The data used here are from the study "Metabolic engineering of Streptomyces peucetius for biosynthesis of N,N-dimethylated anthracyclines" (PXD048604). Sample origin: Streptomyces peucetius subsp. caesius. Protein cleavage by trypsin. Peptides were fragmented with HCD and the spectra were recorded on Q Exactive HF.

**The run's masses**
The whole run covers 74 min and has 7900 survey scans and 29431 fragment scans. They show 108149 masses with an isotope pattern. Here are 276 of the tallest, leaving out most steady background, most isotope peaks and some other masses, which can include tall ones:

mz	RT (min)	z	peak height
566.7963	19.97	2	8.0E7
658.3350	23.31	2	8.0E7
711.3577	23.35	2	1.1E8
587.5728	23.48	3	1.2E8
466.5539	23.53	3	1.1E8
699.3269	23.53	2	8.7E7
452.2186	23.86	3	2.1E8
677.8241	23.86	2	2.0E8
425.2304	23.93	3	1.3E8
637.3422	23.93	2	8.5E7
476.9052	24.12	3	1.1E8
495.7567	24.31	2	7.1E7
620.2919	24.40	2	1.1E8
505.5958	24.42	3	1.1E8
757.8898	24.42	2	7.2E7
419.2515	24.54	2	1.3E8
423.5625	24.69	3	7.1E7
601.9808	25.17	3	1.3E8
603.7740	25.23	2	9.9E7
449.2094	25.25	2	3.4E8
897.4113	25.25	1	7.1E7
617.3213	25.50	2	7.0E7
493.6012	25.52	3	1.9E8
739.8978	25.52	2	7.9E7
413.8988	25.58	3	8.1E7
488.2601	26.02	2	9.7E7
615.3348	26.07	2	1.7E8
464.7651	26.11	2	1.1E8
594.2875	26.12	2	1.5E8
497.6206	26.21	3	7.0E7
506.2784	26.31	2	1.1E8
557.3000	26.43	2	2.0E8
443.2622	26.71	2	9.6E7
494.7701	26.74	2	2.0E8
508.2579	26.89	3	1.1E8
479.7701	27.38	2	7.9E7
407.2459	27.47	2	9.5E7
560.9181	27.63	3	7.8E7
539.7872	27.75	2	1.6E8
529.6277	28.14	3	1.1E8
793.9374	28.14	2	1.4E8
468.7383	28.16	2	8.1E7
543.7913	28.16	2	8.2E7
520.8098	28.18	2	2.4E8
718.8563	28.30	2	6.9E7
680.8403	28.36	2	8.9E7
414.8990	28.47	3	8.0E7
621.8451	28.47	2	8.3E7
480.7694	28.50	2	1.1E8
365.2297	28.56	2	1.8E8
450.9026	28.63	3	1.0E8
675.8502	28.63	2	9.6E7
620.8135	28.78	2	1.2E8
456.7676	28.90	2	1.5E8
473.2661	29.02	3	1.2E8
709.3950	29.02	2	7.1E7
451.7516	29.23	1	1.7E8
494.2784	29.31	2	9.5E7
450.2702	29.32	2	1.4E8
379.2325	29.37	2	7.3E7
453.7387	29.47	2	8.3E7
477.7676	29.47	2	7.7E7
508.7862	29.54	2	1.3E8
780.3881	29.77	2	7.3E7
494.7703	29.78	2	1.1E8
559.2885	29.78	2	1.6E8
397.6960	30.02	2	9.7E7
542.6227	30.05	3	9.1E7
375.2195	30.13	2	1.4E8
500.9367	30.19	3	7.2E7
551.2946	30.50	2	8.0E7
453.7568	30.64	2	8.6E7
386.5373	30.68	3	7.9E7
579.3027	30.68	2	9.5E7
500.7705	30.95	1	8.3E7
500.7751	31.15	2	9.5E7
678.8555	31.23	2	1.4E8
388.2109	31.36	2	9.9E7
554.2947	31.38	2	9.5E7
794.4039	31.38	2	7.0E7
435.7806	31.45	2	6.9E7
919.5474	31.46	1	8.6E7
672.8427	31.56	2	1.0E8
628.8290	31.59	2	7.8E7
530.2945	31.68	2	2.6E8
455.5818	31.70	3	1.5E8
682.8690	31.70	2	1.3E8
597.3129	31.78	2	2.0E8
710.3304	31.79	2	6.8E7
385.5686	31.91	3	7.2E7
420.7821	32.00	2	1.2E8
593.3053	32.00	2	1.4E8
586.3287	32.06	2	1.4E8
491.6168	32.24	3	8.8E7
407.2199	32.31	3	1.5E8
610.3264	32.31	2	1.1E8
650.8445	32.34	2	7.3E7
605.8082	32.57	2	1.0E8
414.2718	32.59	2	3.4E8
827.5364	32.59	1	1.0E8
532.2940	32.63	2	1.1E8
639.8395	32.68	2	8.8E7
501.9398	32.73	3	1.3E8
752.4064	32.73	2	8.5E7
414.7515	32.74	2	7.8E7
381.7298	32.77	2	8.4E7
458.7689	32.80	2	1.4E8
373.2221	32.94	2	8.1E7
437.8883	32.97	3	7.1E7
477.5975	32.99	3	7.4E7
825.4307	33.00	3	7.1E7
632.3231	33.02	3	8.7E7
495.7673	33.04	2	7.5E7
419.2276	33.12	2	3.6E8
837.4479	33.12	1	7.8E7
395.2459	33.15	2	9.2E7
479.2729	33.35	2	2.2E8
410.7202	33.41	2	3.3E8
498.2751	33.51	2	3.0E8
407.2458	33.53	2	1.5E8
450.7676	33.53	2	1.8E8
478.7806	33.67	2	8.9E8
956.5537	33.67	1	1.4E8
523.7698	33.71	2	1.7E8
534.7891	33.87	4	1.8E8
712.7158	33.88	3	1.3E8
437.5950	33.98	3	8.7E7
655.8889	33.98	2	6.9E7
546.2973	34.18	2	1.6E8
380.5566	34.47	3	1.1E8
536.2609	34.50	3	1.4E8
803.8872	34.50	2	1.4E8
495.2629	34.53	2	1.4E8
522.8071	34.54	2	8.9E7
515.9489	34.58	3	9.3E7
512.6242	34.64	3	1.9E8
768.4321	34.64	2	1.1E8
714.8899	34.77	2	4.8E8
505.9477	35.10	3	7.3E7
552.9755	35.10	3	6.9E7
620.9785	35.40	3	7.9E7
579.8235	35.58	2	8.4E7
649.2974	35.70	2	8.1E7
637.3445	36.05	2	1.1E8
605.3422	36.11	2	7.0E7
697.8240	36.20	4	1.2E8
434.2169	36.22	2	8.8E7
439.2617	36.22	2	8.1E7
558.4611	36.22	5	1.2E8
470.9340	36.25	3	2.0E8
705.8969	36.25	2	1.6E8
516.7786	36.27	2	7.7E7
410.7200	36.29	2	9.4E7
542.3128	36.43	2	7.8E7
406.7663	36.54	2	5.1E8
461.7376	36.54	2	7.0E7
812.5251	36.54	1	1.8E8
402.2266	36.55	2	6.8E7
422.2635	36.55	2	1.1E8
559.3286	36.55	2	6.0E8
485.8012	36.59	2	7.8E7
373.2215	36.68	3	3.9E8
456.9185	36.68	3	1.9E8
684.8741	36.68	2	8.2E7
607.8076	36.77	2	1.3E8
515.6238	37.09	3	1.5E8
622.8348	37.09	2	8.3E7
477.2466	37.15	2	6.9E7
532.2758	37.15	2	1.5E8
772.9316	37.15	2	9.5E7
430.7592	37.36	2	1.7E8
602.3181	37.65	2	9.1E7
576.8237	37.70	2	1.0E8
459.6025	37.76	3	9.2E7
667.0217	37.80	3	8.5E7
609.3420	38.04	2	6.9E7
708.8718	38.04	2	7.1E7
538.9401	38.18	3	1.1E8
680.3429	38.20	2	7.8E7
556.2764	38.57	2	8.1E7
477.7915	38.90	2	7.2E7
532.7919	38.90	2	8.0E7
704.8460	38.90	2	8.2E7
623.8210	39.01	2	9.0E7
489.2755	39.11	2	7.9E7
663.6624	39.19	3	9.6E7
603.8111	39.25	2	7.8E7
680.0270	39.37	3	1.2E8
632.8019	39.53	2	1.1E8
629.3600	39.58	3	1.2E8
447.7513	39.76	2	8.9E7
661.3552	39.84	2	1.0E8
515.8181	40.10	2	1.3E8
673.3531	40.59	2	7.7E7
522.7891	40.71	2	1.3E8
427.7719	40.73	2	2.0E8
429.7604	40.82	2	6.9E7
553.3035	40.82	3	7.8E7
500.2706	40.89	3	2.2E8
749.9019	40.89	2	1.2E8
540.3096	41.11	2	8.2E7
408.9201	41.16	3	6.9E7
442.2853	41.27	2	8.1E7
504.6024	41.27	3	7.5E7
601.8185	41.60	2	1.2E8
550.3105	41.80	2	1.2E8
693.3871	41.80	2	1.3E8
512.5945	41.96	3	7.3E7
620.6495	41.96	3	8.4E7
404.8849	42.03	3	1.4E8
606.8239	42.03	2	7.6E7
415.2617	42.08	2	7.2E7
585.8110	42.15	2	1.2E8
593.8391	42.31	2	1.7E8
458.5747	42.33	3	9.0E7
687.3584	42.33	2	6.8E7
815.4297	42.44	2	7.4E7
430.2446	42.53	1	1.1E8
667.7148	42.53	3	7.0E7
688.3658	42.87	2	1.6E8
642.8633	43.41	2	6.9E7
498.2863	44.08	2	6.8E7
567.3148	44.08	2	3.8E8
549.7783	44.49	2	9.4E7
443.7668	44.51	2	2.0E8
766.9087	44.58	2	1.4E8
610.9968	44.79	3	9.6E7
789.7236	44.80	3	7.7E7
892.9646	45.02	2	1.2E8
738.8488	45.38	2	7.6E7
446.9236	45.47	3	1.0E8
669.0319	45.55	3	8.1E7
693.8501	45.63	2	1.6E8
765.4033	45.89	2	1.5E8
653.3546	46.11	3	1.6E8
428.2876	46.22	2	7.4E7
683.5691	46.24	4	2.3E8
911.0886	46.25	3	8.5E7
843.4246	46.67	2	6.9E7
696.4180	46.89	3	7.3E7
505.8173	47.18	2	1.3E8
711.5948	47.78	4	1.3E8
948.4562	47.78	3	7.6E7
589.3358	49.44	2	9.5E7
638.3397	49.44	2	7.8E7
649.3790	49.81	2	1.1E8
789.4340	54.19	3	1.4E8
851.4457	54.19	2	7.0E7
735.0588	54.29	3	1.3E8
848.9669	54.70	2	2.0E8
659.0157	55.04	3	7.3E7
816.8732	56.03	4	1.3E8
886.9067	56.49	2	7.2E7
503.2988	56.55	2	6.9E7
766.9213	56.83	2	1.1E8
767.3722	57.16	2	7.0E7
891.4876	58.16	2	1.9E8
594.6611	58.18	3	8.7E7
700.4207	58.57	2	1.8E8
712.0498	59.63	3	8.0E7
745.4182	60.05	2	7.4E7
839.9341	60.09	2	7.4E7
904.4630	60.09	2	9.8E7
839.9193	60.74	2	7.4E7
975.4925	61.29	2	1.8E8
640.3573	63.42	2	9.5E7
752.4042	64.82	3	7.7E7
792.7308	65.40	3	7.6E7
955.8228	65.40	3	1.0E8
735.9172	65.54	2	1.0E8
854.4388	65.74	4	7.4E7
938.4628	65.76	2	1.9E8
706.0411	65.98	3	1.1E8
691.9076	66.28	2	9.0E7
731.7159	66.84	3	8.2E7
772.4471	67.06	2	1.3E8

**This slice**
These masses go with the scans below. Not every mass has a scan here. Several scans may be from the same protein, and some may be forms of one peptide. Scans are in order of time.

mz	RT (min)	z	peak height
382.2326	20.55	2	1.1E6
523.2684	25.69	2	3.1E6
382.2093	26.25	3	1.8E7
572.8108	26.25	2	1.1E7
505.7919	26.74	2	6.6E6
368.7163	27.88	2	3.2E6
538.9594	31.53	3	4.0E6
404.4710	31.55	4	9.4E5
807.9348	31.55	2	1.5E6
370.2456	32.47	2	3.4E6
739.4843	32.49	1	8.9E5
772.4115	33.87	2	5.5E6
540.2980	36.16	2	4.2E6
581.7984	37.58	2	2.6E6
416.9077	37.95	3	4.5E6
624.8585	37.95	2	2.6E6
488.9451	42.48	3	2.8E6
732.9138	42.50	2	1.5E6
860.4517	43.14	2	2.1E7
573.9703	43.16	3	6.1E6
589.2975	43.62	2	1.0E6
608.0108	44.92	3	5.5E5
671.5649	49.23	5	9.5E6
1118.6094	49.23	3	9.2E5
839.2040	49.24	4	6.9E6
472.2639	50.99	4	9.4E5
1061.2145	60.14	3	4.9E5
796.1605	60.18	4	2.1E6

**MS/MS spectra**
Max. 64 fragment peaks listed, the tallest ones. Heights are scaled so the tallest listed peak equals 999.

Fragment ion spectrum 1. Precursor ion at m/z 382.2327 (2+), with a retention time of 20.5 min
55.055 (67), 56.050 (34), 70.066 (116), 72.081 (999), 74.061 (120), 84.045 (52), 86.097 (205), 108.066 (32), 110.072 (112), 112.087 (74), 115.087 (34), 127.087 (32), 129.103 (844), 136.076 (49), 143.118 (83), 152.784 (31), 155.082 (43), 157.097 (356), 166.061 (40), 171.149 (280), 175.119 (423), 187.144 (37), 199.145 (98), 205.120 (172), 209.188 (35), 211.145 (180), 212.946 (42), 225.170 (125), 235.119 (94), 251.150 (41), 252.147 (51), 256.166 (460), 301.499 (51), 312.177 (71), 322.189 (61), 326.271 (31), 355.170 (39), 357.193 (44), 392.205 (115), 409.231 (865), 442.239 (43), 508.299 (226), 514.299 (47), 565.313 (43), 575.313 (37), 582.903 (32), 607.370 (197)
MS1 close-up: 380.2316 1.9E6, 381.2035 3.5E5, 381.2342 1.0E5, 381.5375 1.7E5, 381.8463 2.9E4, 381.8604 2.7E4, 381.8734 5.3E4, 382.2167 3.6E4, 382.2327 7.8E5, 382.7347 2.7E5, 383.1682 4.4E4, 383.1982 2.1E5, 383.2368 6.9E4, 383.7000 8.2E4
Peak assignments:
175.12 y1
312.18 y2
409.23 y3
508.30 y4
607.37 y5
157.10 b2
256.17 b3
392.21 y3-NH3
129.10 a2
171.15 internal VV-CO
199.15 internal VV
235.12 internal PH
70.07 imm(P)
72.08 imm(V)
110.07 imm(H)
112.09 imm(R-NH3)
First choice: GVVVPHR
Estimated confidence: very high, 99%

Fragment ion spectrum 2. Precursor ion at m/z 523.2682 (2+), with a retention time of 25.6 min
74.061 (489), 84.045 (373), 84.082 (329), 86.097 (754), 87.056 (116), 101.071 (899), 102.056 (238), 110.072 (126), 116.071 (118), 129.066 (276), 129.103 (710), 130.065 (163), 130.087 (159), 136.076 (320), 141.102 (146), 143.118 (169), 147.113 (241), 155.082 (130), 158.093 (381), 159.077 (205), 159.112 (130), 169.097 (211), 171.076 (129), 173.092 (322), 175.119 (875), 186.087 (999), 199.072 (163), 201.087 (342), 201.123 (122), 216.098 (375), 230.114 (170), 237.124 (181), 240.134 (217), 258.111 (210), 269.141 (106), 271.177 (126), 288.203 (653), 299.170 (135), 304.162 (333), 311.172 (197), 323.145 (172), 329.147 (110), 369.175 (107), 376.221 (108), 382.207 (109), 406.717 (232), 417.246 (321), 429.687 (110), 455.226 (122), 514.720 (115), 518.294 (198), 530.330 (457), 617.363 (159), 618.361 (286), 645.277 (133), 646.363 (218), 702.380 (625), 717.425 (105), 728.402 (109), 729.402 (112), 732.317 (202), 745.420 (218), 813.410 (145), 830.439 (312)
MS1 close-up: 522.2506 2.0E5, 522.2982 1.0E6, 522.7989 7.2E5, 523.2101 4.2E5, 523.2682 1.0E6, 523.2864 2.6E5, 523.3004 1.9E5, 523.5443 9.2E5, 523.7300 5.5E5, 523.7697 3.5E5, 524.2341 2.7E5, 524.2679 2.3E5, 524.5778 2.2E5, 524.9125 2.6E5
Peak assignments:
175.12 y1
288.20 y2
417.25 y3
530.33 y4
702.38 y6
830.44 y7
216.10 b2
158.09 y1-NH3
271.18 y2-NH3
813.41 y7-NH3
406.72 y7-H2O++
199.07 b2-NH3
74.06 a1
84.05 imm(E-H2O)
86.10 imm(L/I)
87.06 imm(N)
101.07 imm(Q)
102.06 imm(E)
First choice: TNQGDIEIR
Estimated confidence: very high, 99%

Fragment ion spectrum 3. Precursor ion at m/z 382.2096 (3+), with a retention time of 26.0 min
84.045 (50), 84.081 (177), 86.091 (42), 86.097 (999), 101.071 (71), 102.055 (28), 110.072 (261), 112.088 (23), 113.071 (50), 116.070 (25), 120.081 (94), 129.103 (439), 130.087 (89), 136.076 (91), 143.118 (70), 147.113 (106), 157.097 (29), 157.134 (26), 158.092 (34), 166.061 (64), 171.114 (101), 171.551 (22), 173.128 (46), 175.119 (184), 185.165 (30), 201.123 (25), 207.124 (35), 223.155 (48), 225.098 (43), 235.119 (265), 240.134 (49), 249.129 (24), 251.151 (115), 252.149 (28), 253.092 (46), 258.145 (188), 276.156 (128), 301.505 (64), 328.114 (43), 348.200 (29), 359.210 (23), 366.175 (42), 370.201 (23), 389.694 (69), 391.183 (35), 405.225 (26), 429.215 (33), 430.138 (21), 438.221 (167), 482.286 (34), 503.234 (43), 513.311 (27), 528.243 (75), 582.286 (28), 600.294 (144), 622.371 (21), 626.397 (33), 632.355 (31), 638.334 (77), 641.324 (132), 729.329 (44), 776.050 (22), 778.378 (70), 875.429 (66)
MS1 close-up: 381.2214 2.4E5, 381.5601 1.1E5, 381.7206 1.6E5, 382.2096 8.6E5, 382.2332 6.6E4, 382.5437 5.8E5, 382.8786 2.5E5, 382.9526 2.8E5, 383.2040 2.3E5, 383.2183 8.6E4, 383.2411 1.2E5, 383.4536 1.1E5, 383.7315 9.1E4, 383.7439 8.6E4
Peak assignments:
147.11 y1
276.16 y2
391.18 y3
528.24 y4
641.32 y5
778.38 y6
389.69 y6++
875.43 y7
438.22 y7++
171.11 b2
129.10 y1-H2O
130.09 y1-NH3
258.15 y2-H2O
429.22 y7-H2O++
143.12 a2
157.10 internal GV
207.12 internal PH-CO
223.16 internal HL-CO
225.10 internal HD-CO
235.12 internal PH
251.15 internal HL
253.09 internal HD
348.20 internal PHL
366.18 internal LHD
503.23 internal HLHD
729.33 internal PHLHDE
84.05 imm(E-H2O)
84.08 imm(K-NH3)
86.10 imm(L/I)
102.06 imm(E)
110.07 imm(H)
First choice: IGVPHLHDEK
Estimated confidence: very high, 99%

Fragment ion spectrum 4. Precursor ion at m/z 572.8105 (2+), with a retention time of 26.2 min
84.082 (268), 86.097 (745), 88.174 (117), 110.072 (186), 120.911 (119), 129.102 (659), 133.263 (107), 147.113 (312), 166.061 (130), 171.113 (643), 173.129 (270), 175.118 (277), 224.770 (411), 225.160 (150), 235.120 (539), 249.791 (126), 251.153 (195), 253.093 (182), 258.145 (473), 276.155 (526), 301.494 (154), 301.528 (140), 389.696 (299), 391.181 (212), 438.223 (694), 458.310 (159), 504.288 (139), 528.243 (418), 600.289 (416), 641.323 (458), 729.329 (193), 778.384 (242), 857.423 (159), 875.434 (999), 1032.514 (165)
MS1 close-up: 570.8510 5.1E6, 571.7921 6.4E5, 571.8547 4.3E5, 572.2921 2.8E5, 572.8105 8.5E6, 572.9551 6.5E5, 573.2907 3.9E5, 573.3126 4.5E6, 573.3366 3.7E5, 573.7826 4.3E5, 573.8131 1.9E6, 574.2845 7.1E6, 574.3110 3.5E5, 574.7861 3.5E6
The same neutral mass as scan 3, at another charge and at about the same time. Recurring here: scan 3's y2, y3, y4, y5, y6, y6++, y7 and y7++.
Peak assignments:
147.11 y1
276.16 y2
391.18 y3
528.24 y4
641.32 y5
778.38 y6
389.70 y6++
875.43 y7
438.22 y7++
171.11 b2
504.29 b5
129.10 y1-H2O
258.15 y2-H2O
857.42 y7-H2O
235.12 internal PH
253.09 internal HD
600.29 internal PHLHD
729.33 internal PHLHDE
84.08 imm(K-NH3)
86.10 imm(L/I)
110.07 imm(H)
First choice: IGVPHLHDEK
Estimated confidence: very high, 99%

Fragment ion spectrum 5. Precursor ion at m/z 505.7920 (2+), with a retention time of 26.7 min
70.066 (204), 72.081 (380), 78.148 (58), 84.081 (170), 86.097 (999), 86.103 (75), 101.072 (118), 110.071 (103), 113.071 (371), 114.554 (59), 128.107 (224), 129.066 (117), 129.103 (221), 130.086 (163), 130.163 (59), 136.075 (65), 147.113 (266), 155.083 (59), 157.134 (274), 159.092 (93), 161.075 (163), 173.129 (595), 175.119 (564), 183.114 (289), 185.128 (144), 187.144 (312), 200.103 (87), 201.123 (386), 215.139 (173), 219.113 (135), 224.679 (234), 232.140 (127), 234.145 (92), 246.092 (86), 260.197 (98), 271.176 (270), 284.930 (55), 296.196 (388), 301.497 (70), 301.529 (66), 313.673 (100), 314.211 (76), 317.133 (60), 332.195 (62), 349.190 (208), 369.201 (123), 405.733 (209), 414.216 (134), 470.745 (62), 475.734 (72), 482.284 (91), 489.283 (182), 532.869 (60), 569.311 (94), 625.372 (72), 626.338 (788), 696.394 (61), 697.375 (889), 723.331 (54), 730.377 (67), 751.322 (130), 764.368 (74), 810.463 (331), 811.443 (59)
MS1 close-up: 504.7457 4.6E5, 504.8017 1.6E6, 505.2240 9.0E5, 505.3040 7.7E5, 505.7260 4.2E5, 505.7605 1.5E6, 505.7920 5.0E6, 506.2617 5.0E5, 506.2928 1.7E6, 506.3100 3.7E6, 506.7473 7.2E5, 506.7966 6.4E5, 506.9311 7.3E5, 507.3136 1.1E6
Peak assignments:
175.12 y1
232.14 y2
369.20 y3
482.28 y4
569.31 y5
626.34 y6
313.67 y6++
697.38 y7
349.19 y7++
810.46 y8
405.73 y8++
201.12 b2
314.21 b3
183.11 b2-H2O
296.20 b3-H2O
173.13 a2
101.07 internal AG-CO
129.07 internal AG
157.13 internal LA-CO
185.13 internal LA
187.14 internal TL-CO
215.14 internal TL
72.08 imm(V)
86.10 imm(L/I)
110.07 imm(H)
First choice: VTLAGSLHGR
Estimated confidence: very high, 99%

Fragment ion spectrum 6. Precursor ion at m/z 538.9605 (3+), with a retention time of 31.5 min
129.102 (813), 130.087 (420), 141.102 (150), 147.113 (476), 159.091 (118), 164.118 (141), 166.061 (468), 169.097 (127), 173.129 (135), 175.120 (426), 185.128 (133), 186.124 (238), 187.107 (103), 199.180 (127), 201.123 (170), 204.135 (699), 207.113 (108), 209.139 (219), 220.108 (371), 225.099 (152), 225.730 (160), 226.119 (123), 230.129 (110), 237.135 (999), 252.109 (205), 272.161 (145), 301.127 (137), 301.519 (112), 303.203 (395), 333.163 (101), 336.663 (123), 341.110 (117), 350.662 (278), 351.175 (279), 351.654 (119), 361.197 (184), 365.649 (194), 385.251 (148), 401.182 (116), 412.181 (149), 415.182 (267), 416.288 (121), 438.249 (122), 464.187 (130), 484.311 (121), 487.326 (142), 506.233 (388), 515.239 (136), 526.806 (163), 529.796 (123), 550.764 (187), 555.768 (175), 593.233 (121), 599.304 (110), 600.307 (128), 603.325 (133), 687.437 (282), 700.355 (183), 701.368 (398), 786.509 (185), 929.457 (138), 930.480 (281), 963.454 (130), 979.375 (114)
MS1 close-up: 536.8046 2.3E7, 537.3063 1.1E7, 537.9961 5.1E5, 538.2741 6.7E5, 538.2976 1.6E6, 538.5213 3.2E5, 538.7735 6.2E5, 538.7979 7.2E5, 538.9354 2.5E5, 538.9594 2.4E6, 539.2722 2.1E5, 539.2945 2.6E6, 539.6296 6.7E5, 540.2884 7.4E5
Peak assignments:
147.11 y1
204.14 y2
303.20 y3
416.29 y4
487.33 y5
687.44 y7
786.51 y8
526.81 y10++
237.14 b2
351.18 b3
350.66 b6++
415.18 b7++
515.24 b9++
129.10 y1-H2O
130.09 y1-NH3
186.12 y2-H2O
187.11 y2-NH3
385.25 y8-NH3++
333.16 b3-H2O
506.23 b9-H2O++
555.77 b10-H2O++
209.14 a2
173.13 internal VT-CO
185.13 internal AL
201.12 internal VT
252.11 internal HN
272.16 internal TVA
464.19 internal HNPD
First choice: VHNPDHEVTVALVGK
Estimated confidence: very high, 99%

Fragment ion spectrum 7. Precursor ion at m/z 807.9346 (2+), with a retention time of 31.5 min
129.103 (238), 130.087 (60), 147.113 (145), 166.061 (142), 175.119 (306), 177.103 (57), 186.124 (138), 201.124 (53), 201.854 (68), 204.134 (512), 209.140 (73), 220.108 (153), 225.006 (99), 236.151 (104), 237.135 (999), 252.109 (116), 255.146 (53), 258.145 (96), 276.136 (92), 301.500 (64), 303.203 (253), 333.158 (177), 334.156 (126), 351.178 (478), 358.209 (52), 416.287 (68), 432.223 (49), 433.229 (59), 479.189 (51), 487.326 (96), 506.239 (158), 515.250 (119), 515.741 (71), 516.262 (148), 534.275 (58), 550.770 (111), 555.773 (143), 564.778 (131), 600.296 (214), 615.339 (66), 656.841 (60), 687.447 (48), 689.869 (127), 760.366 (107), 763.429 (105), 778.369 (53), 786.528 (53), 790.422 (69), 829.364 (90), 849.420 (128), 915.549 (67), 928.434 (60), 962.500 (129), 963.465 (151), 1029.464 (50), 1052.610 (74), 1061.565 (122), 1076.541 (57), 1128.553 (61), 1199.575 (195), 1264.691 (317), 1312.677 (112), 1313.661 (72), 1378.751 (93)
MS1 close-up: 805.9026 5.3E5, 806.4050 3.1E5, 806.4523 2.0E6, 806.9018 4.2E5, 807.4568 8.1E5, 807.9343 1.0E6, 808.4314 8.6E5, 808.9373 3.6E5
The same neutral mass as scan 6, in a different charge state and at about the same time. The peaks in common include that scan's b3, b9++, y1, y2, y3, y4, y5 and y7.
Peak assignments:
147.11 y1
204.13 y2
303.20 y3
416.29 y4
487.33 y5
687.45 y7
915.55 y9
1052.61 y10
1264.69 y12
1378.75 y13
689.87 y13++
237.14 b2
351.18 b3
829.36 b7
928.43 b8
1029.46 b9
515.25 b9++
1128.55 b10
564.78 b10++
1199.58 b11
600.30 b11++
1312.68 b12
656.84 b12++
129.10 y1-H2O
130.09 y1-NH3
186.12 y2-H2O
334.16 b3-NH3
506.24 b9-H2O++
555.77 b10-H2O++
209.14 a2
201.12 internal VT
252.11 internal HN
479.19 internal PDHE
First choice: VHNPDHEVTVALVGK
Estimated confidence: very high, 99%

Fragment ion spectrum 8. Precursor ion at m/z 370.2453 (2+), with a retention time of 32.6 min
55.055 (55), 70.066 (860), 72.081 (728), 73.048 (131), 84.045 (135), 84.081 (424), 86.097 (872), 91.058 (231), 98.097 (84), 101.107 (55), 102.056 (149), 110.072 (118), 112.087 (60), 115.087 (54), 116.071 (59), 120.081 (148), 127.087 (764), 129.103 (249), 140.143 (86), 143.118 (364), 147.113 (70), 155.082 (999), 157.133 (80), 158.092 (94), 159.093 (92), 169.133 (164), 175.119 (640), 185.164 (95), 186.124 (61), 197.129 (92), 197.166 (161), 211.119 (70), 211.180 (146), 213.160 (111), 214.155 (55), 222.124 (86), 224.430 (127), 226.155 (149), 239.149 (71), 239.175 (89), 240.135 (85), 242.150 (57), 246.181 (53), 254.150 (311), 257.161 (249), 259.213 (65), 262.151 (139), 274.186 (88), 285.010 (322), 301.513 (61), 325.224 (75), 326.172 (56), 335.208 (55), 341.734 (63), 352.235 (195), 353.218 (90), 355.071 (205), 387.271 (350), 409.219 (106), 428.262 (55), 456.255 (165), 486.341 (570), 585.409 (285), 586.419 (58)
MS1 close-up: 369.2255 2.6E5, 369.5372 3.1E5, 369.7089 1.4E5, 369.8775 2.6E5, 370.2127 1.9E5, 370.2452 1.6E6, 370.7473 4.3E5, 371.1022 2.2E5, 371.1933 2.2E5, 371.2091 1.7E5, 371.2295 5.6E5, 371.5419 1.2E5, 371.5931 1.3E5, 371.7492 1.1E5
Peak assignments:
175.12 y1
274.19 y2
387.27 y3
486.34 y4
585.41 y5
341.73 y6++
155.08 b2
254.15 b3
353.22 b4
158.09 y1-NH3
257.16 y2-NH3
335.21 b4-H2O
127.09 a2
226.16 a3
325.22 a4
169.13 internal PV-CO
185.16 internal VL-CO
197.13 internal PV
213.16 internal VL
70.07 imm(P)
72.08 imm(V)
86.10 imm(L/I)
112.09 imm(R-NH3)
First choice: GPVVLVR
Estimated confidence: very high, 99%

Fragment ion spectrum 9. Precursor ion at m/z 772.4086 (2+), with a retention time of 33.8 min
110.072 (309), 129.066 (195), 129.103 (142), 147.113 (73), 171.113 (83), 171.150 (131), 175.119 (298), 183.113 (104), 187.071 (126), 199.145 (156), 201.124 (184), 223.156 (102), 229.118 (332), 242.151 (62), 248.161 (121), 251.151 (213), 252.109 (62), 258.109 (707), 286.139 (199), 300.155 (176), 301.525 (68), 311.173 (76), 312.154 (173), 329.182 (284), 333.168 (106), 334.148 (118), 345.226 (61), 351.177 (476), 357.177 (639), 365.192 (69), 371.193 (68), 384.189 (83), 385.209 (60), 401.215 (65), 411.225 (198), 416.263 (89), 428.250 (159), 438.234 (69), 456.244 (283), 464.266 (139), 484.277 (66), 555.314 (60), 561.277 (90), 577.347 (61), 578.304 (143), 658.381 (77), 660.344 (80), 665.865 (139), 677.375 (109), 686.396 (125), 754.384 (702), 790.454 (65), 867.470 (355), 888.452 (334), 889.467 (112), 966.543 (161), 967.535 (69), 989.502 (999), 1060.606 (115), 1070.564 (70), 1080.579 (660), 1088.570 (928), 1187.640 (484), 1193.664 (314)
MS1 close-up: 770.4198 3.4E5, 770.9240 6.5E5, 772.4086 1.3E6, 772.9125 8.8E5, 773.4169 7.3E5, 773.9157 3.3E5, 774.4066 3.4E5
Peak assignments: none
First choice: none found

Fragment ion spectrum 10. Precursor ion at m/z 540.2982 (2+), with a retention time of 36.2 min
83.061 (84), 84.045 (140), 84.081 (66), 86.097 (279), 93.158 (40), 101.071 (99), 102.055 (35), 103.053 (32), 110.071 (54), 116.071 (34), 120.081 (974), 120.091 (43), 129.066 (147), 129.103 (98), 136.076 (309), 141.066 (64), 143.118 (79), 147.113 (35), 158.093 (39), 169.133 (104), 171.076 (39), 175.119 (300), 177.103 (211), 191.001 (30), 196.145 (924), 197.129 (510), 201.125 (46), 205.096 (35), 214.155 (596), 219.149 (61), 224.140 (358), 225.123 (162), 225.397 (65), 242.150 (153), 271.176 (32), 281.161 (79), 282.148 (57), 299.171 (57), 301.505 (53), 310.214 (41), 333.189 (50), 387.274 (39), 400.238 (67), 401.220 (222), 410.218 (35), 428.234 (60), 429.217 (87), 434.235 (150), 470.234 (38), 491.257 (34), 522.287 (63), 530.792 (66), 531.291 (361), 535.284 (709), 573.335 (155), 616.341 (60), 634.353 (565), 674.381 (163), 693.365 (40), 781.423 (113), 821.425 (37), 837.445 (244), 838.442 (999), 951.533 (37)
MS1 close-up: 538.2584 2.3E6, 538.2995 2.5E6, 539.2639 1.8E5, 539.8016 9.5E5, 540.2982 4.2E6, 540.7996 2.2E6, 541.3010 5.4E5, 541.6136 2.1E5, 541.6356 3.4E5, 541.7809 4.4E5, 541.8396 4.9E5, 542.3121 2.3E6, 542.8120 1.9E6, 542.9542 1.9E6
Peak assignments:
175.12 y1
333.19 y3
434.24 y4
535.28 y5
634.35 y6
781.42 y7
838.44 y8
951.53 y9
242.15 b2
299.17 b3
158.09 y1-NH3
616.34 y6-H2O
224.14 b2-H2O
225.12 b2-NH3
281.16 b3-H2O
282.15 b3-NH3
428.23 b4-H2O
429.22 b4-NH3
101.07 a1
214.16 a2
271.18 a3
531.29 p-H2O++
177.10 internal GF-CO
201.13 internal VT
205.10 internal GF
84.05 imm(Q-NH3)
86.10 imm(L/I)
120.08 imm(F)
First choice: QLGFVTTSAR
Estimated confidence: very high, 99%
Probable second peptide in the scan: QIYTGEVLR, 2+, precursor 539.80. Ions: y3 387.27, y5 573.34, y6 674.38, y7 837.45

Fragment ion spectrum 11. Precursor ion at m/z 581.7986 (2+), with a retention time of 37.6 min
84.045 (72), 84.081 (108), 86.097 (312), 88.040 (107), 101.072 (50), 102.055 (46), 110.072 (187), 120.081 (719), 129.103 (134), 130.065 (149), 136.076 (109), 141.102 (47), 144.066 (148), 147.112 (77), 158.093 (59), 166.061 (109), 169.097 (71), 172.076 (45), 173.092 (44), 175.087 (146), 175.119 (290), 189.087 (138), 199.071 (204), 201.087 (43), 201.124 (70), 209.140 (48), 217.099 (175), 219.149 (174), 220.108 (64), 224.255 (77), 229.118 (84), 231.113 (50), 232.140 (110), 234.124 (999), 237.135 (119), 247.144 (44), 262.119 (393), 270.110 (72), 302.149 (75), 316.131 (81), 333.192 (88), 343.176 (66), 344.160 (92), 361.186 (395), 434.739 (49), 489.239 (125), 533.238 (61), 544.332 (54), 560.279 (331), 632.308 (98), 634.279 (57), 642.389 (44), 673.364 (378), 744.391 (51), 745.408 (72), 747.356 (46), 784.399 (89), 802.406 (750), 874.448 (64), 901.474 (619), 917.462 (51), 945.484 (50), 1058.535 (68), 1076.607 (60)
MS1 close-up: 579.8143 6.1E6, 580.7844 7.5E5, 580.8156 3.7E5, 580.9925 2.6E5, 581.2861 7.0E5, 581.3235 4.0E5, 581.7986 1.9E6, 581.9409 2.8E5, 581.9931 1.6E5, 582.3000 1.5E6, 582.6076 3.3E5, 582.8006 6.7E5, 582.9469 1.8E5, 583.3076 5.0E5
Peak assignments:
175.12 y1
489.24 y4
560.28 y5
673.36 y6
901.47 y8
262.12 b2
361.19 b3
802.41 b7
158.09 y1-NH3
343.18 b3-H2O
344.16 b3-NH3
784.40 b7-H2O
234.12 a2
333.19 a3
201.12 internal VE-CO
219.15 internal FV-CO
229.12 internal VE
247.14 internal FV
84.05 imm(E-H2O)
86.10 imm(L/I)
101.07 imm(Q)
102.06 imm(E)
120.08 imm(F)
First choice: NFVELAQGER
Estimated confidence: very high, 99%

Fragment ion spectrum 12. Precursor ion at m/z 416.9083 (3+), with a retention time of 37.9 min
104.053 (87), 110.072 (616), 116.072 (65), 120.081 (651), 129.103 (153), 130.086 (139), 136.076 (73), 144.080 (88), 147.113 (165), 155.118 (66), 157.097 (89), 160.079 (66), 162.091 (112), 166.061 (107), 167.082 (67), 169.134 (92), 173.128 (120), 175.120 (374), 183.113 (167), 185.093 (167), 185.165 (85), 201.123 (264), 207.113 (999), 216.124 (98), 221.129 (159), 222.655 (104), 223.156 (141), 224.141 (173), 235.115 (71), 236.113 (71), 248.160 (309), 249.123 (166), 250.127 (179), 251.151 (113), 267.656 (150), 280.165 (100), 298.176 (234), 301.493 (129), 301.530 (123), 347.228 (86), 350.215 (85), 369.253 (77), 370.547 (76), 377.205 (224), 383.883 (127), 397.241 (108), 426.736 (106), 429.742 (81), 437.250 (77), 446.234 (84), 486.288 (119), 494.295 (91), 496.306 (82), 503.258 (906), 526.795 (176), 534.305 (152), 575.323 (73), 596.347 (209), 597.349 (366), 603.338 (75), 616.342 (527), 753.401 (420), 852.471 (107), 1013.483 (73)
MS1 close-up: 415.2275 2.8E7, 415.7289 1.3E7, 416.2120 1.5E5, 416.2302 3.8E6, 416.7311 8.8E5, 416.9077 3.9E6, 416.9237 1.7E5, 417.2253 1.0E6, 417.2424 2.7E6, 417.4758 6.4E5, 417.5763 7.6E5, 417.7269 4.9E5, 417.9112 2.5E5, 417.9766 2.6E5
Peak assignments:
175.12 y1
446.23 y4
503.26 y5
616.34 y6
753.40 y7
377.21 y7++
852.47 y8
426.74 y8++
526.80 y10++
575.32 y11++
383.88 y11+++
397.24 b4
496.31 b5
169.13 a2
369.25 a4
280.17 internal PSL-H2O
298.18 internal PSL
437.25 internal SLVH
534.31 internal PSLVH
110.07 imm(H)
First choice: VPSLVHLGAAER
Estimated confidence: very high, 99%

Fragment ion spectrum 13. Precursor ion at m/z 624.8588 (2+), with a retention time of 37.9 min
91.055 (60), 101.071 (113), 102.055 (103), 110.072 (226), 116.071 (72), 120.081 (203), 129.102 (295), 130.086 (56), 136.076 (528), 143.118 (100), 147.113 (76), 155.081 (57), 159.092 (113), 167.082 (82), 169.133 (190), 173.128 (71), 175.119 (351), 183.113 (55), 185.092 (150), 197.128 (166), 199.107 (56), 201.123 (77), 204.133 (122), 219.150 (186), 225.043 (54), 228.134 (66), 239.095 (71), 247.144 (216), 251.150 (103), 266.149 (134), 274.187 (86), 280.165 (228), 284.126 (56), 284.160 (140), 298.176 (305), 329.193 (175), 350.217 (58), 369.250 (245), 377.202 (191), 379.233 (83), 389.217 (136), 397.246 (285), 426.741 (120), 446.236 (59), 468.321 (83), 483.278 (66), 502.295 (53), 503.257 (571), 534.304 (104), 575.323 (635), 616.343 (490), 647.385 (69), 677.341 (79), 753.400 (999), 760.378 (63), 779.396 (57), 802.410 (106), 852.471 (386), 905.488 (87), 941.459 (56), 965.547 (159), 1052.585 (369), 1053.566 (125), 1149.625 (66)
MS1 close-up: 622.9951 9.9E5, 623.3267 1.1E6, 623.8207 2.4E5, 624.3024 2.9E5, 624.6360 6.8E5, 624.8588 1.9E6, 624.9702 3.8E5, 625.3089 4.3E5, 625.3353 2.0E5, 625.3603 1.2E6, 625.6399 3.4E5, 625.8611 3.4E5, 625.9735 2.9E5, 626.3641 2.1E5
Same neutral mass as scan 12, at another charge and at about the same time. Recurring here: scan 12's y4, y5, y6, y7, y7++, y8, y8++ and y11++.
Peak assignments:
175.12 y1
446.24 y4
503.26 y5
616.34 y6
753.40 y7
377.20 y7++
852.47 y8
426.74 y8++
965.55 y9
483.28 y9++
1052.59 y10
1149.63 y11
575.32 y11++
197.13 b2
284.16 b3
397.25 b4
266.15 b3-H2O
379.23 b4-H2O
169.13 a2
369.25 a4
167.08 internal PS-H2O
173.13 internal SL-CO
183.11 internal SL-H2O
185.09 internal PS
201.12 internal SL
251.15 internal HL
280.17 internal PSL-H2O
298.18 internal PSL
350.22 internal LVH
534.30 internal PSLVH
647.39 internal PSLVHL
102.06 imm(E)
110.07 imm(H)
First choice: VPSLVHLGAAER
Estimated confidence: very high, 99%

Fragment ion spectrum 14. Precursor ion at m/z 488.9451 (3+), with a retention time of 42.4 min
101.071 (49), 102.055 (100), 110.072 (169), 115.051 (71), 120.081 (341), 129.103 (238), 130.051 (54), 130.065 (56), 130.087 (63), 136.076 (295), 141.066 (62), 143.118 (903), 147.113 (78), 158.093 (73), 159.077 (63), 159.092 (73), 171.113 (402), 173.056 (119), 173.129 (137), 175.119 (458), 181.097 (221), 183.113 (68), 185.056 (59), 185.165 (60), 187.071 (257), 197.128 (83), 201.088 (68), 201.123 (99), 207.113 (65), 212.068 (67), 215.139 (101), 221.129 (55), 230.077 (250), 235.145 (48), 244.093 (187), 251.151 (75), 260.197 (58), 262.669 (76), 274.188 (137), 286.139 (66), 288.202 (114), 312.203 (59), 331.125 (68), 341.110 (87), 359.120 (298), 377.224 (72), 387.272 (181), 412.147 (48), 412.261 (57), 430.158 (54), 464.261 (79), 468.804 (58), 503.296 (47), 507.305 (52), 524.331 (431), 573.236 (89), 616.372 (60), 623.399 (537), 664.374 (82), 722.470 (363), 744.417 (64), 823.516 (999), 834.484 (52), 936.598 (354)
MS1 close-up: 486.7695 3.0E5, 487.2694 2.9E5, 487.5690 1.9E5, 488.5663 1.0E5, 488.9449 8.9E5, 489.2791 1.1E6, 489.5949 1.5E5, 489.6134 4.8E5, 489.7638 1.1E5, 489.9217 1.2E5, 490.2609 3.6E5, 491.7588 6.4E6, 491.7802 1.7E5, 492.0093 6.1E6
Peak assignments:
175.12 y1
274.19 y2
387.27 y3
524.33 y4
262.67 y4++
623.40 y5
312.20 y5++
722.47 y6
823.52 y7
412.26 y7++
936.60 y8
468.80 y8++
171.11 b2
286.14 b3
158.09 y1-NH3
507.31 y4-NH3
143.12 a2
115.05 internal GG
159.08 internal AD-CO
173.06 internal DG
173.13 internal TV-CO
183.11 internal TV-H2O
187.07 internal AD
197.13 internal IT-H2O
201.12 internal TV
215.14 internal IT
230.08 internal DGG
244.09 internal ADG
251.15 internal HL
359.12 internal DGGE
102.06 imm(E)
110.07 imm(H)
First choice: VADGGEITVVHLVR
Estimated confidence: very high, 99%

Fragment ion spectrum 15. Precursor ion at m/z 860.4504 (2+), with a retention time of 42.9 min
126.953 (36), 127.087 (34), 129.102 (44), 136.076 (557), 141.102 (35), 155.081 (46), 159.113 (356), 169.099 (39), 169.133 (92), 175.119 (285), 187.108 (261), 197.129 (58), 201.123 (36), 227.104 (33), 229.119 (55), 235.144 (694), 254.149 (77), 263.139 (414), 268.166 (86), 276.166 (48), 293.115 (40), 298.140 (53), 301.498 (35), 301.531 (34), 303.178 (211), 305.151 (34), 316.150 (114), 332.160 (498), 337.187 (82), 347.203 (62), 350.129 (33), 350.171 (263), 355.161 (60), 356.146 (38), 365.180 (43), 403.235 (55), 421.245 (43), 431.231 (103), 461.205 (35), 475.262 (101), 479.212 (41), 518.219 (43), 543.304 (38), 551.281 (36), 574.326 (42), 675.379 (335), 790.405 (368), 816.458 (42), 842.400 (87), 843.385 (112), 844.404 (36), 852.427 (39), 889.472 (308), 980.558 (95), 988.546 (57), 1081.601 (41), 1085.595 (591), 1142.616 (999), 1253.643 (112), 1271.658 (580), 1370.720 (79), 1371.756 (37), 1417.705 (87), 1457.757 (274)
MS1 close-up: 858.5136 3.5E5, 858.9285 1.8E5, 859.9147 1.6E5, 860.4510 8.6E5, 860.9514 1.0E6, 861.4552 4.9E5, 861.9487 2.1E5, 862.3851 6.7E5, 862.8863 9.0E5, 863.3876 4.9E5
Peak assignments:
175.12 y1
276.17 y2
347.20 y3
475.26 y4
574.33 y5
675.38 y6
790.41 y7
889.47 y8
988.55 y9
1085.60 y10
543.30 y10++
1142.62 y11
1271.66 y12
1370.72 y13
1457.76 y14
263.14 b2
350.17 b3
1253.64 y12-H2O
332.16 b3-H2O
431.23 b4-H2O
235.14 a2
127.09 internal GP-CO
155.08 internal GP
159.11 internal VS-CO
169.10 internal VS-H2O
169.13 internal PV-CO
187.11 internal VS
197.13 internal PV
201.12 internal TV
229.12 internal VE
254.15 internal GPV
298.14 internal SVE-H2O
316.15 internal SVE
136.08 imm(Y)
First choice: YVSVEGPVVDTVQATR
Estimated confidence: very high, 99%

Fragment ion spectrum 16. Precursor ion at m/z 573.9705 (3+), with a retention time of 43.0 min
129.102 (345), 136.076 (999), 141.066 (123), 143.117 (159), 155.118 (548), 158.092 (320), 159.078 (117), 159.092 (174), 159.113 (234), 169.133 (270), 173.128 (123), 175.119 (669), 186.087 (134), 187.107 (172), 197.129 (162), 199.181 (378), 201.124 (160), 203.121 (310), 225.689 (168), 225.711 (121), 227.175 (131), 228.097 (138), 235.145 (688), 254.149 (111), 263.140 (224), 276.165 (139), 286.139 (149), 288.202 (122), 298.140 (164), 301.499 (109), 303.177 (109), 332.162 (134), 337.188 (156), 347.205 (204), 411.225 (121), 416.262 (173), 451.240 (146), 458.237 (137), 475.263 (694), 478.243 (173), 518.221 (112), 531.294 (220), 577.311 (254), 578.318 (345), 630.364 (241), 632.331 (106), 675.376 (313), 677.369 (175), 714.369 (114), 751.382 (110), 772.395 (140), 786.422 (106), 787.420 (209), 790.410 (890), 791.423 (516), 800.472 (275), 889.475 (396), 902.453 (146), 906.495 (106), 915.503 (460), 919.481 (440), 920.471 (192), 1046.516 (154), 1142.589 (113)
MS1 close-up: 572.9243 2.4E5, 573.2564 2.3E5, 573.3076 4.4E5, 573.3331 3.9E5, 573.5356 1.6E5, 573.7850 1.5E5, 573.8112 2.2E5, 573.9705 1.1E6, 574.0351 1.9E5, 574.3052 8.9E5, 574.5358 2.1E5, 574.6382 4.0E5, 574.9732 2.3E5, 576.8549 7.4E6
The same neutral mass as scan 15, at another charge and at about the same time. Shared peaks include scan 15's b2, y1, y2, y3, y4, y6, y7 and y8.
Peak assignments:
175.12 y1
276.17 y2
347.21 y3
475.26 y4
675.38 y6
790.41 y7
889.48 y8
263.14 b2
158.09 y1-NH3
458.24 y4-NH3
772.40 y7-H2O
332.16 b3-H2O
235.15 a2
254.15 internal GPV
286.14 internal VEG
411.23 internal PVVD
136.08 imm(Y)
First choice: YVSVEGPVVDTVQATR
Estimated confidence: very high, 99%

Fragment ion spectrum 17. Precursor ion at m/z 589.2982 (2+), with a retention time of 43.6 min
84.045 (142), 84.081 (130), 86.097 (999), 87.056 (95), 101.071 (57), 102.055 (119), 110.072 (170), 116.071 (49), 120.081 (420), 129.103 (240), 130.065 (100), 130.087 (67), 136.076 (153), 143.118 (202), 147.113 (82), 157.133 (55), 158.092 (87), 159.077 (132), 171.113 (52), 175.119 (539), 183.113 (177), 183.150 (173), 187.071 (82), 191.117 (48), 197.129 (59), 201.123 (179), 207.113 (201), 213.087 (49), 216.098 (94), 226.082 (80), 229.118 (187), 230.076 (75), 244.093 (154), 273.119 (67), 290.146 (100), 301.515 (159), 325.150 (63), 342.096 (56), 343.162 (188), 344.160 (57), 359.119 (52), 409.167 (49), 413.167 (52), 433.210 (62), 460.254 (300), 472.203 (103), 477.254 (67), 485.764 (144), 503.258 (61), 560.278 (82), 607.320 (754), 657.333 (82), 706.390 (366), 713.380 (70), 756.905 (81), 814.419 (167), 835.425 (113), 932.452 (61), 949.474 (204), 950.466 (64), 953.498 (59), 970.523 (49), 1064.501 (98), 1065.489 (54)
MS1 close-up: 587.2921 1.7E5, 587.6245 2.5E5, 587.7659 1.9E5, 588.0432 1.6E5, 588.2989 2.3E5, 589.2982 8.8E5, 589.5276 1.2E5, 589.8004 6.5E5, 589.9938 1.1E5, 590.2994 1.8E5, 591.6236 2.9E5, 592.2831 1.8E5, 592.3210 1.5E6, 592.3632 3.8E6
Peak assignments:
175.12 y1
290.15 y2
460.25 y4
607.32 y5
706.39 y6
835.43 y7
949.47 y8
1064.50 y9
229.12 b2
343.16 b3
472.20 b4
158.09 y1-NH3
273.12 y2-NH3
932.45 y8-NH3
325.15 b3-H2O
201.12 a2
143.12 internal GL-CO
171.11 internal GL
216.10 internal NE-CO
226.08 internal NE-H2O
230.08 internal DN
244.09 internal NE
359.12 internal DNE
433.21 internal EVFG
84.05 imm(E-H2O)
86.10 imm(L/I)
87.06 imm(N)
102.06 imm(E)
120.08 imm(F)
First choice: LDNEVFGLDR
Estimated confidence: very high, 99%

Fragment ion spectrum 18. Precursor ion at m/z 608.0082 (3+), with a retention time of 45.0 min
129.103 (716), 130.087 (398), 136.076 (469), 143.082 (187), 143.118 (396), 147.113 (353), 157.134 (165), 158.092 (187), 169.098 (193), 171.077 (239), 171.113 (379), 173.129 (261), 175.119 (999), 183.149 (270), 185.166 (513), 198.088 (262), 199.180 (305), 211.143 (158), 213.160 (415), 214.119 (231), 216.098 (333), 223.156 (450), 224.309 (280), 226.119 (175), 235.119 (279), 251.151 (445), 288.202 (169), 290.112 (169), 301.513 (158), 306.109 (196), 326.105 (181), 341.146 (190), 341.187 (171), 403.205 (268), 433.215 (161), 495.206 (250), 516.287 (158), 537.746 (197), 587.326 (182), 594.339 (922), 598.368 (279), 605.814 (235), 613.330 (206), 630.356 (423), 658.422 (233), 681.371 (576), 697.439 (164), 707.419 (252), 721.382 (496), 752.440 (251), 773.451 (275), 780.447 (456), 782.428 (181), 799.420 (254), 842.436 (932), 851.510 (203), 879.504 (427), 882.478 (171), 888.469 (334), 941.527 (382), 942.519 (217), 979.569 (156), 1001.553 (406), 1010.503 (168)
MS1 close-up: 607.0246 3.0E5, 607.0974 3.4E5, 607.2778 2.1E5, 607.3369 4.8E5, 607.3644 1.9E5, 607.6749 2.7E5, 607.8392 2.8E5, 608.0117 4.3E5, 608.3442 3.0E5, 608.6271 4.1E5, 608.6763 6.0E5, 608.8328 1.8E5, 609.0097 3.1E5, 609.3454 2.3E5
Peak assignments:
175.12 y1
630.36 y5
842.44 y7
681.37 b7
341.19 b7++
879.50 b9
158.09 y1-NH3
613.33 y5-NH3
851.51 a9
226.12 internal PGA
341.15 internal PDQ
First choice: RELGPGAVVVPDQIVDR isolated at M+2
Estimated confidence: high, 90%

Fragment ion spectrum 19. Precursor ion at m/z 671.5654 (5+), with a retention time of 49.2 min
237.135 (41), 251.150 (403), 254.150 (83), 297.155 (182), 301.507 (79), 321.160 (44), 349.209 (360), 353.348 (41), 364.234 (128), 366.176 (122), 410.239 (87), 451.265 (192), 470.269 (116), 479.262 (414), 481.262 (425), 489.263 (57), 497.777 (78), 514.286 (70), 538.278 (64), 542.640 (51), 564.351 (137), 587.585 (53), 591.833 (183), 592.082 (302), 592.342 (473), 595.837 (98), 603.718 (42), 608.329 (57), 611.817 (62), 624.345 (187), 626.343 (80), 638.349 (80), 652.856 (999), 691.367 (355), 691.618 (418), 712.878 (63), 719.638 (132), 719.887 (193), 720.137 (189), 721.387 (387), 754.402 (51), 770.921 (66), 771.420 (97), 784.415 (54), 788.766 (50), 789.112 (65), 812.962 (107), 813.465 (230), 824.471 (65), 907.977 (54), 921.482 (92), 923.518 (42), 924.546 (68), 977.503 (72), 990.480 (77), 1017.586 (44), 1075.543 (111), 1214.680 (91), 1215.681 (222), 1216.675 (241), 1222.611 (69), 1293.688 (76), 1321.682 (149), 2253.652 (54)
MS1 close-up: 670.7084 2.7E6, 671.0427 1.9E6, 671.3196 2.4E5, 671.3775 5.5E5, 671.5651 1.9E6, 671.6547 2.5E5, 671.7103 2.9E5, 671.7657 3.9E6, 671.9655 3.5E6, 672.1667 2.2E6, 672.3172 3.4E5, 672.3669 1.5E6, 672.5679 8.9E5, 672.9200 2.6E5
Peak assignments:
470.27 y4
349.21 y6++
497.78 y9++
595.84 y11++
624.35 y12++
652.86 y13++
721.39 y14++
481.26 y14+++
770.92 y15++
514.29 y15+++
788.77 y23+++
921.48 y27+++
479.26 b4
592.34 b5
990.48 b9
784.42 b15++
638.35 b18+++
754.40 b22+++
977.50 y9-NH3
489.26 y9-NH3++
712.88 y14-NH3++
451.27 a4
564.35 a5
237.14 internal VH
251.15 internal LH
254.15 internal GPV
364.23 internal LHL
366.18 internal DLH
771.42 y15++ isotope
First choice: IDLHLPDADGPRPAVVFVHGGPVPAEARPTPR
Estimated confidence: high, 90%

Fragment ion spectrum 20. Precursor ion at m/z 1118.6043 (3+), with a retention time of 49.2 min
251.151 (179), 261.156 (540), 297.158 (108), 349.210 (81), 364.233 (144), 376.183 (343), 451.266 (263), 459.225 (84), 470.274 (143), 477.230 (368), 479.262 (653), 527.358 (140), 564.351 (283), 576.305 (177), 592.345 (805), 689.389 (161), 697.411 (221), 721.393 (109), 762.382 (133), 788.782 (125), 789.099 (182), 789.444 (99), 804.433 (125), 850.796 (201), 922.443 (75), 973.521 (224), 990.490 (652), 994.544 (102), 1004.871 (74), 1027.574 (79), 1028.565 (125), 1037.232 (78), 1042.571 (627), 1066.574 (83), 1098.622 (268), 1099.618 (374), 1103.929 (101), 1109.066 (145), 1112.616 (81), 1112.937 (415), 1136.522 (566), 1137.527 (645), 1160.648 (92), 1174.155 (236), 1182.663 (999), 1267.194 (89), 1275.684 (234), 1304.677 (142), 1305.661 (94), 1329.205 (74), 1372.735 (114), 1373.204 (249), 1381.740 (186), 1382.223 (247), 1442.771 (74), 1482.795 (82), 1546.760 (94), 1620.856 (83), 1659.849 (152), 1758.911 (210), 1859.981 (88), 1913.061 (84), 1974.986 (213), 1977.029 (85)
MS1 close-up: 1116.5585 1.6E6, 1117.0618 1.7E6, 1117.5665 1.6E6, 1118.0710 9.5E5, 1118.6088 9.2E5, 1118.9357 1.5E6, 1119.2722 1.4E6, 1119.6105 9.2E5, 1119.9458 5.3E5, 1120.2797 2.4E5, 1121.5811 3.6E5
Same neutral mass as scan 19, at another charge and at about the same time. Recurring here: that scan's b4, b5, b9, y4, y6++ and y14++.
Peak assignments:
470.27 y4
697.41 y6
349.21 y6++
994.54 y9
721.39 y14++
1027.57 y20++
1182.66 y23++
1275.68 y25++
1381.74 y27++
1004.87 y29+++
1042.57 y30+++
1620.86 y31++
479.26 b4
592.35 b5
689.39 b6
804.43 b7
990.49 b9
1913.06 b18
1329.21 b26++
1442.77 b28++
1174.16 y23-NH3++
1267.19 y25-NH3++
1372.74 y27-H2O++
1373.20 y27-NH3++
1482.80 b29-NH3++
451.27 a4
564.35 a5
1112.62 p-H2O+++
1112.94 p-NH3+++
251.15 internal LH
364.23 internal LHL
First choice: IDLHLPDADGPRPAVVFVHGGPVPAEARPTPR
Estimated confidence: high, 90%

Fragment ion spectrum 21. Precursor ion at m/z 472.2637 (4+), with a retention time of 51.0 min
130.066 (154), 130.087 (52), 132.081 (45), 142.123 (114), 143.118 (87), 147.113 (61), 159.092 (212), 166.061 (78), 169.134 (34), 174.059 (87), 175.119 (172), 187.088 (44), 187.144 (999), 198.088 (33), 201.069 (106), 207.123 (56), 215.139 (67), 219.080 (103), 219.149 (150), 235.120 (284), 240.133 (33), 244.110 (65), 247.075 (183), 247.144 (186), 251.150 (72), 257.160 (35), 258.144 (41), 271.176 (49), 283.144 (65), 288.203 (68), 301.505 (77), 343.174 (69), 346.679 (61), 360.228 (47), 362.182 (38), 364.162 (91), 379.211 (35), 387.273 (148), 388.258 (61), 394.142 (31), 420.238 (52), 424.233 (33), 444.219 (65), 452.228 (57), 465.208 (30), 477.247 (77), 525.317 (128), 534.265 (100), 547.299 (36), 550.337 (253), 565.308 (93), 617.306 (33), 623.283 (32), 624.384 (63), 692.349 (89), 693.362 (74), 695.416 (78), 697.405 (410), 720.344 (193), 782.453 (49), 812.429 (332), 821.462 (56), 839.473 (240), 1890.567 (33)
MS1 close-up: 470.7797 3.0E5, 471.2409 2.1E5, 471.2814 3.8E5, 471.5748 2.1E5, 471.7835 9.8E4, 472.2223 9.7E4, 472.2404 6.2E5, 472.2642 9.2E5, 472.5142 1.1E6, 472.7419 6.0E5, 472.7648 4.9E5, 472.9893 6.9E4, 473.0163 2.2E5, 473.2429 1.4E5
Peak assignments:
147.11 y1
388.26 y3
525.32 y4
624.38 y5
695.42 y6
782.45 y7
839.47 y8
420.24 y8++
215.14 b2
130.09 y1-NH3
257.16 y2-H2O
258.14 y2-NH3
821.46 y8-H2O
187.14 a2
364.16 internal PHE
379.21 internal HLQ
477.25 internal IPHE
534.27 internal PHELG
720.34 internal PHELGW
159.09 imm(W)
First choice: TIPHELGWIGSAVHLQK
Estimated confidence: very high, 99%
Probable second peptide in the scan: MDFYVLR, 2+, precursor 472.24. Ions: y1 175.12, b2 247.08, y2 288.20, y3 387.27, b3 394.14, y4 550.34, y5 697.41, y6 812.43

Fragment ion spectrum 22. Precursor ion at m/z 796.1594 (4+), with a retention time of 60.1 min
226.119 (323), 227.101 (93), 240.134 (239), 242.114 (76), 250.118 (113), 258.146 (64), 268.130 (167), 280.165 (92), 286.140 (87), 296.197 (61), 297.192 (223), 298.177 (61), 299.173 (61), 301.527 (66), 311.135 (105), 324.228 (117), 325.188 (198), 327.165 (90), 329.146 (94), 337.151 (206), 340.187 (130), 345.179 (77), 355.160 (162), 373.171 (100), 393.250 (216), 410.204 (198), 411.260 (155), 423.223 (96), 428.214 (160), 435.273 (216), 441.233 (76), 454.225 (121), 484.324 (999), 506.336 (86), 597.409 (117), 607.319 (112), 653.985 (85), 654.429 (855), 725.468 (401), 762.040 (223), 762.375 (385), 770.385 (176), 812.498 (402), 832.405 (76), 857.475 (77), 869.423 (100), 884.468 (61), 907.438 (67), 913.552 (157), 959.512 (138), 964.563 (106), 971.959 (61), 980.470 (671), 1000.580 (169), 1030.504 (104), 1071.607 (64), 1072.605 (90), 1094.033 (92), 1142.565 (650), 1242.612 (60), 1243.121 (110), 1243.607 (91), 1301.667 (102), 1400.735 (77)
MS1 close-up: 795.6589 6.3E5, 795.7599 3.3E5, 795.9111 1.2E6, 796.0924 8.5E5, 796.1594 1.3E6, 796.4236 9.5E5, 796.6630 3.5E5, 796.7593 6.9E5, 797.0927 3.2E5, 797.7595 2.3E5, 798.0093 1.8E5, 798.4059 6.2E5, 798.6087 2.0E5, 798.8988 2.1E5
Peak assignments:
435.27 y3
607.32 y5
770.39 y6
907.44 y7
454.23 y7++
980.47 y18++
653.99 y18+++
1094.03 y21++
1142.57 y22++
762.04 y22+++
1242.61 y24++
286.14 b3
373.17 b4
971.96 y18-NH3++
268.13 b3-H2O
355.16 b4-H2O
857.48 b18-NH3++
258.15 a3
345.18 a4
226.12 internal PGA
280.17 internal SPL-H2O
298.18 internal SPL
299.17 internal GVAA
324.23 internal PLL
325.19 internal PGAV
411.26 internal SPLL
762.38 y22+++ isotope
1243.12 y24++ isotope
First choice: SPTSPLLSLPGAVPAEGRDEGVAAHYGDLFR isolated at M+2
Estimated confidence: high, 90%

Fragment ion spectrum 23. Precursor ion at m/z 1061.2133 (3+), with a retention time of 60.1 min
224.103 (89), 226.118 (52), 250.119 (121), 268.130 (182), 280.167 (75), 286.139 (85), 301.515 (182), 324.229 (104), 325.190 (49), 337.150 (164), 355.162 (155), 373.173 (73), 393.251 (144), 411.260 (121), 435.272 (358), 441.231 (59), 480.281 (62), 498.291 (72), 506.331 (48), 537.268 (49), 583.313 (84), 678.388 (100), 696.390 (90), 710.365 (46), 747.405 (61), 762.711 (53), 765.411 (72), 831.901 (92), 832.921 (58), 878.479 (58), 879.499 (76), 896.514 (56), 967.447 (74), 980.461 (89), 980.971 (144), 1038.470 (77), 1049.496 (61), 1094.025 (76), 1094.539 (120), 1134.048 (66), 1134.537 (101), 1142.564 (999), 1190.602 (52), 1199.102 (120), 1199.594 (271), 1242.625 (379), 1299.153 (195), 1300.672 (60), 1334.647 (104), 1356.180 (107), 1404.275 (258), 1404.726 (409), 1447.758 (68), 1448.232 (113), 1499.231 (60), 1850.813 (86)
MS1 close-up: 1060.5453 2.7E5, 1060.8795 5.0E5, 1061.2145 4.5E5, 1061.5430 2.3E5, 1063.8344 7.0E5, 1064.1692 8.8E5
Peak assignments:
435.27 y3
1049.50 y9
1334.65 y12
831.90 y15++
980.46 y18++
1094.03 y21++
1142.56 y22++
1199.10 y23++
1242.63 y24++
1299.15 y25++
1447.76 y28++
286.14 b3
373.17 b4
583.31 b6
696.39 b7
896.51 b9
1134.05 y22-NH3++
1190.60 y23-NH3++
268.13 b3-H2O
355.16 b4-H2O
678.39 b7-H2O
765.41 b8-H2O
226.12 internal PGA
324.23 internal PLL
411.26 internal SPLL
980.97 y18++ isotope
1199.59 y23++ isotope
First choice: SPTSPLLSLPGAVPAEGRDEGVAAHYGDLFR isolated at M+2
Estimated confidence: high, 90%

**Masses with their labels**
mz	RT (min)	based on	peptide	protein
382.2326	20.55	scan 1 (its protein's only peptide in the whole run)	GVVVPHR	Amino acid adenylation domain-containing protein (A0ABY6ICX1) (rests on one peptide)
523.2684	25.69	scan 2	TNQGDIEIR	Peptidyl-prolyl cis-trans isomerase (A0ABY6IAR4)
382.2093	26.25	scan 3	IGVPHLHDEK	-
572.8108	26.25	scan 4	IGVPHLHDEK	-
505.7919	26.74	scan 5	VTLAGSLHGR	-
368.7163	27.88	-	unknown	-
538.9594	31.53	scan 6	VHNPDHEVTVALVGK	-
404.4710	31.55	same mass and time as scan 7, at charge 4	VHNPDHEVTVALVGK	-
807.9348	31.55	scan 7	VHNPDHEVTVALVGK	-
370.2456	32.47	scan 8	GPVVLVR	-
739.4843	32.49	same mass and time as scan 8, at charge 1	GPVVLVR	-
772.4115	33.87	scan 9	unknown	-
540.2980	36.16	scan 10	QLGFVTTSAR	Folate-binding protein (A0ABY6I7N1)
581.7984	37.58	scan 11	NFVELAQGER	Peptidyl-prolyl cis-trans isomerase (A0ABY6IAR4)
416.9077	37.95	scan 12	VPSLVHLGAAER	-
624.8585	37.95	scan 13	VPSLVHLGAAER	-
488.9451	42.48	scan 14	VADGGEITVVHLVR	-
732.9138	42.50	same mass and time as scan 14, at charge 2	VADGGEITVVHLVR	-
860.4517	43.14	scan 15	YVSVEGPVVDTVQATR	-
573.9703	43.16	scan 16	YVSVEGPVVDTVQATR	-
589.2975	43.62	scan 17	LDNEVFGLDR	-
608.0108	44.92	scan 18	RELGPGAVVVPDQIVDR isolated at M+2	-
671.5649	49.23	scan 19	IDLHLPDADGPRPAVVFVHGGPVPAEARPTPR	-
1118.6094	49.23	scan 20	IDLHLPDADGPRPAVVFVHGGPVPAEARPTPR	-
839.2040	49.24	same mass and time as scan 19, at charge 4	IDLHLPDADGPRPAVVFVHGGPVPAEARPTPR	-
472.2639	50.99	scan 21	TIPHELGWIGSAVHLQK	Folate-binding protein (A0ABY6I7N1)
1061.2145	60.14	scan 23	SPTSPLLSLPGAVPAEGRDEGVAAHYGDLFR isolated at M+2	Folate-binding protein (A0ABY6I7N1)
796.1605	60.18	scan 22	SPTSPLLSLPGAVPAEGRDEGVAAHYGDLFR isolated at M+2	Folate-binding protein (A0ABY6I7N1)

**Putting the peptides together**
- Scans 2 and 11: 2 peptides of Peptidyl-prolyl cis-trans isomerase (OGH68_18720, A0ABY6IAR4). These scans cover residues 11-19 and 31-40 of its 175 residues.
- Scans 10, 21, 22 and 23: 3 peptides of Folate-binding protein (OGH68_16840, A0ABY6I7N1). These scans cover residues 2-32, 209-225 and 277-286 of its 323 residues.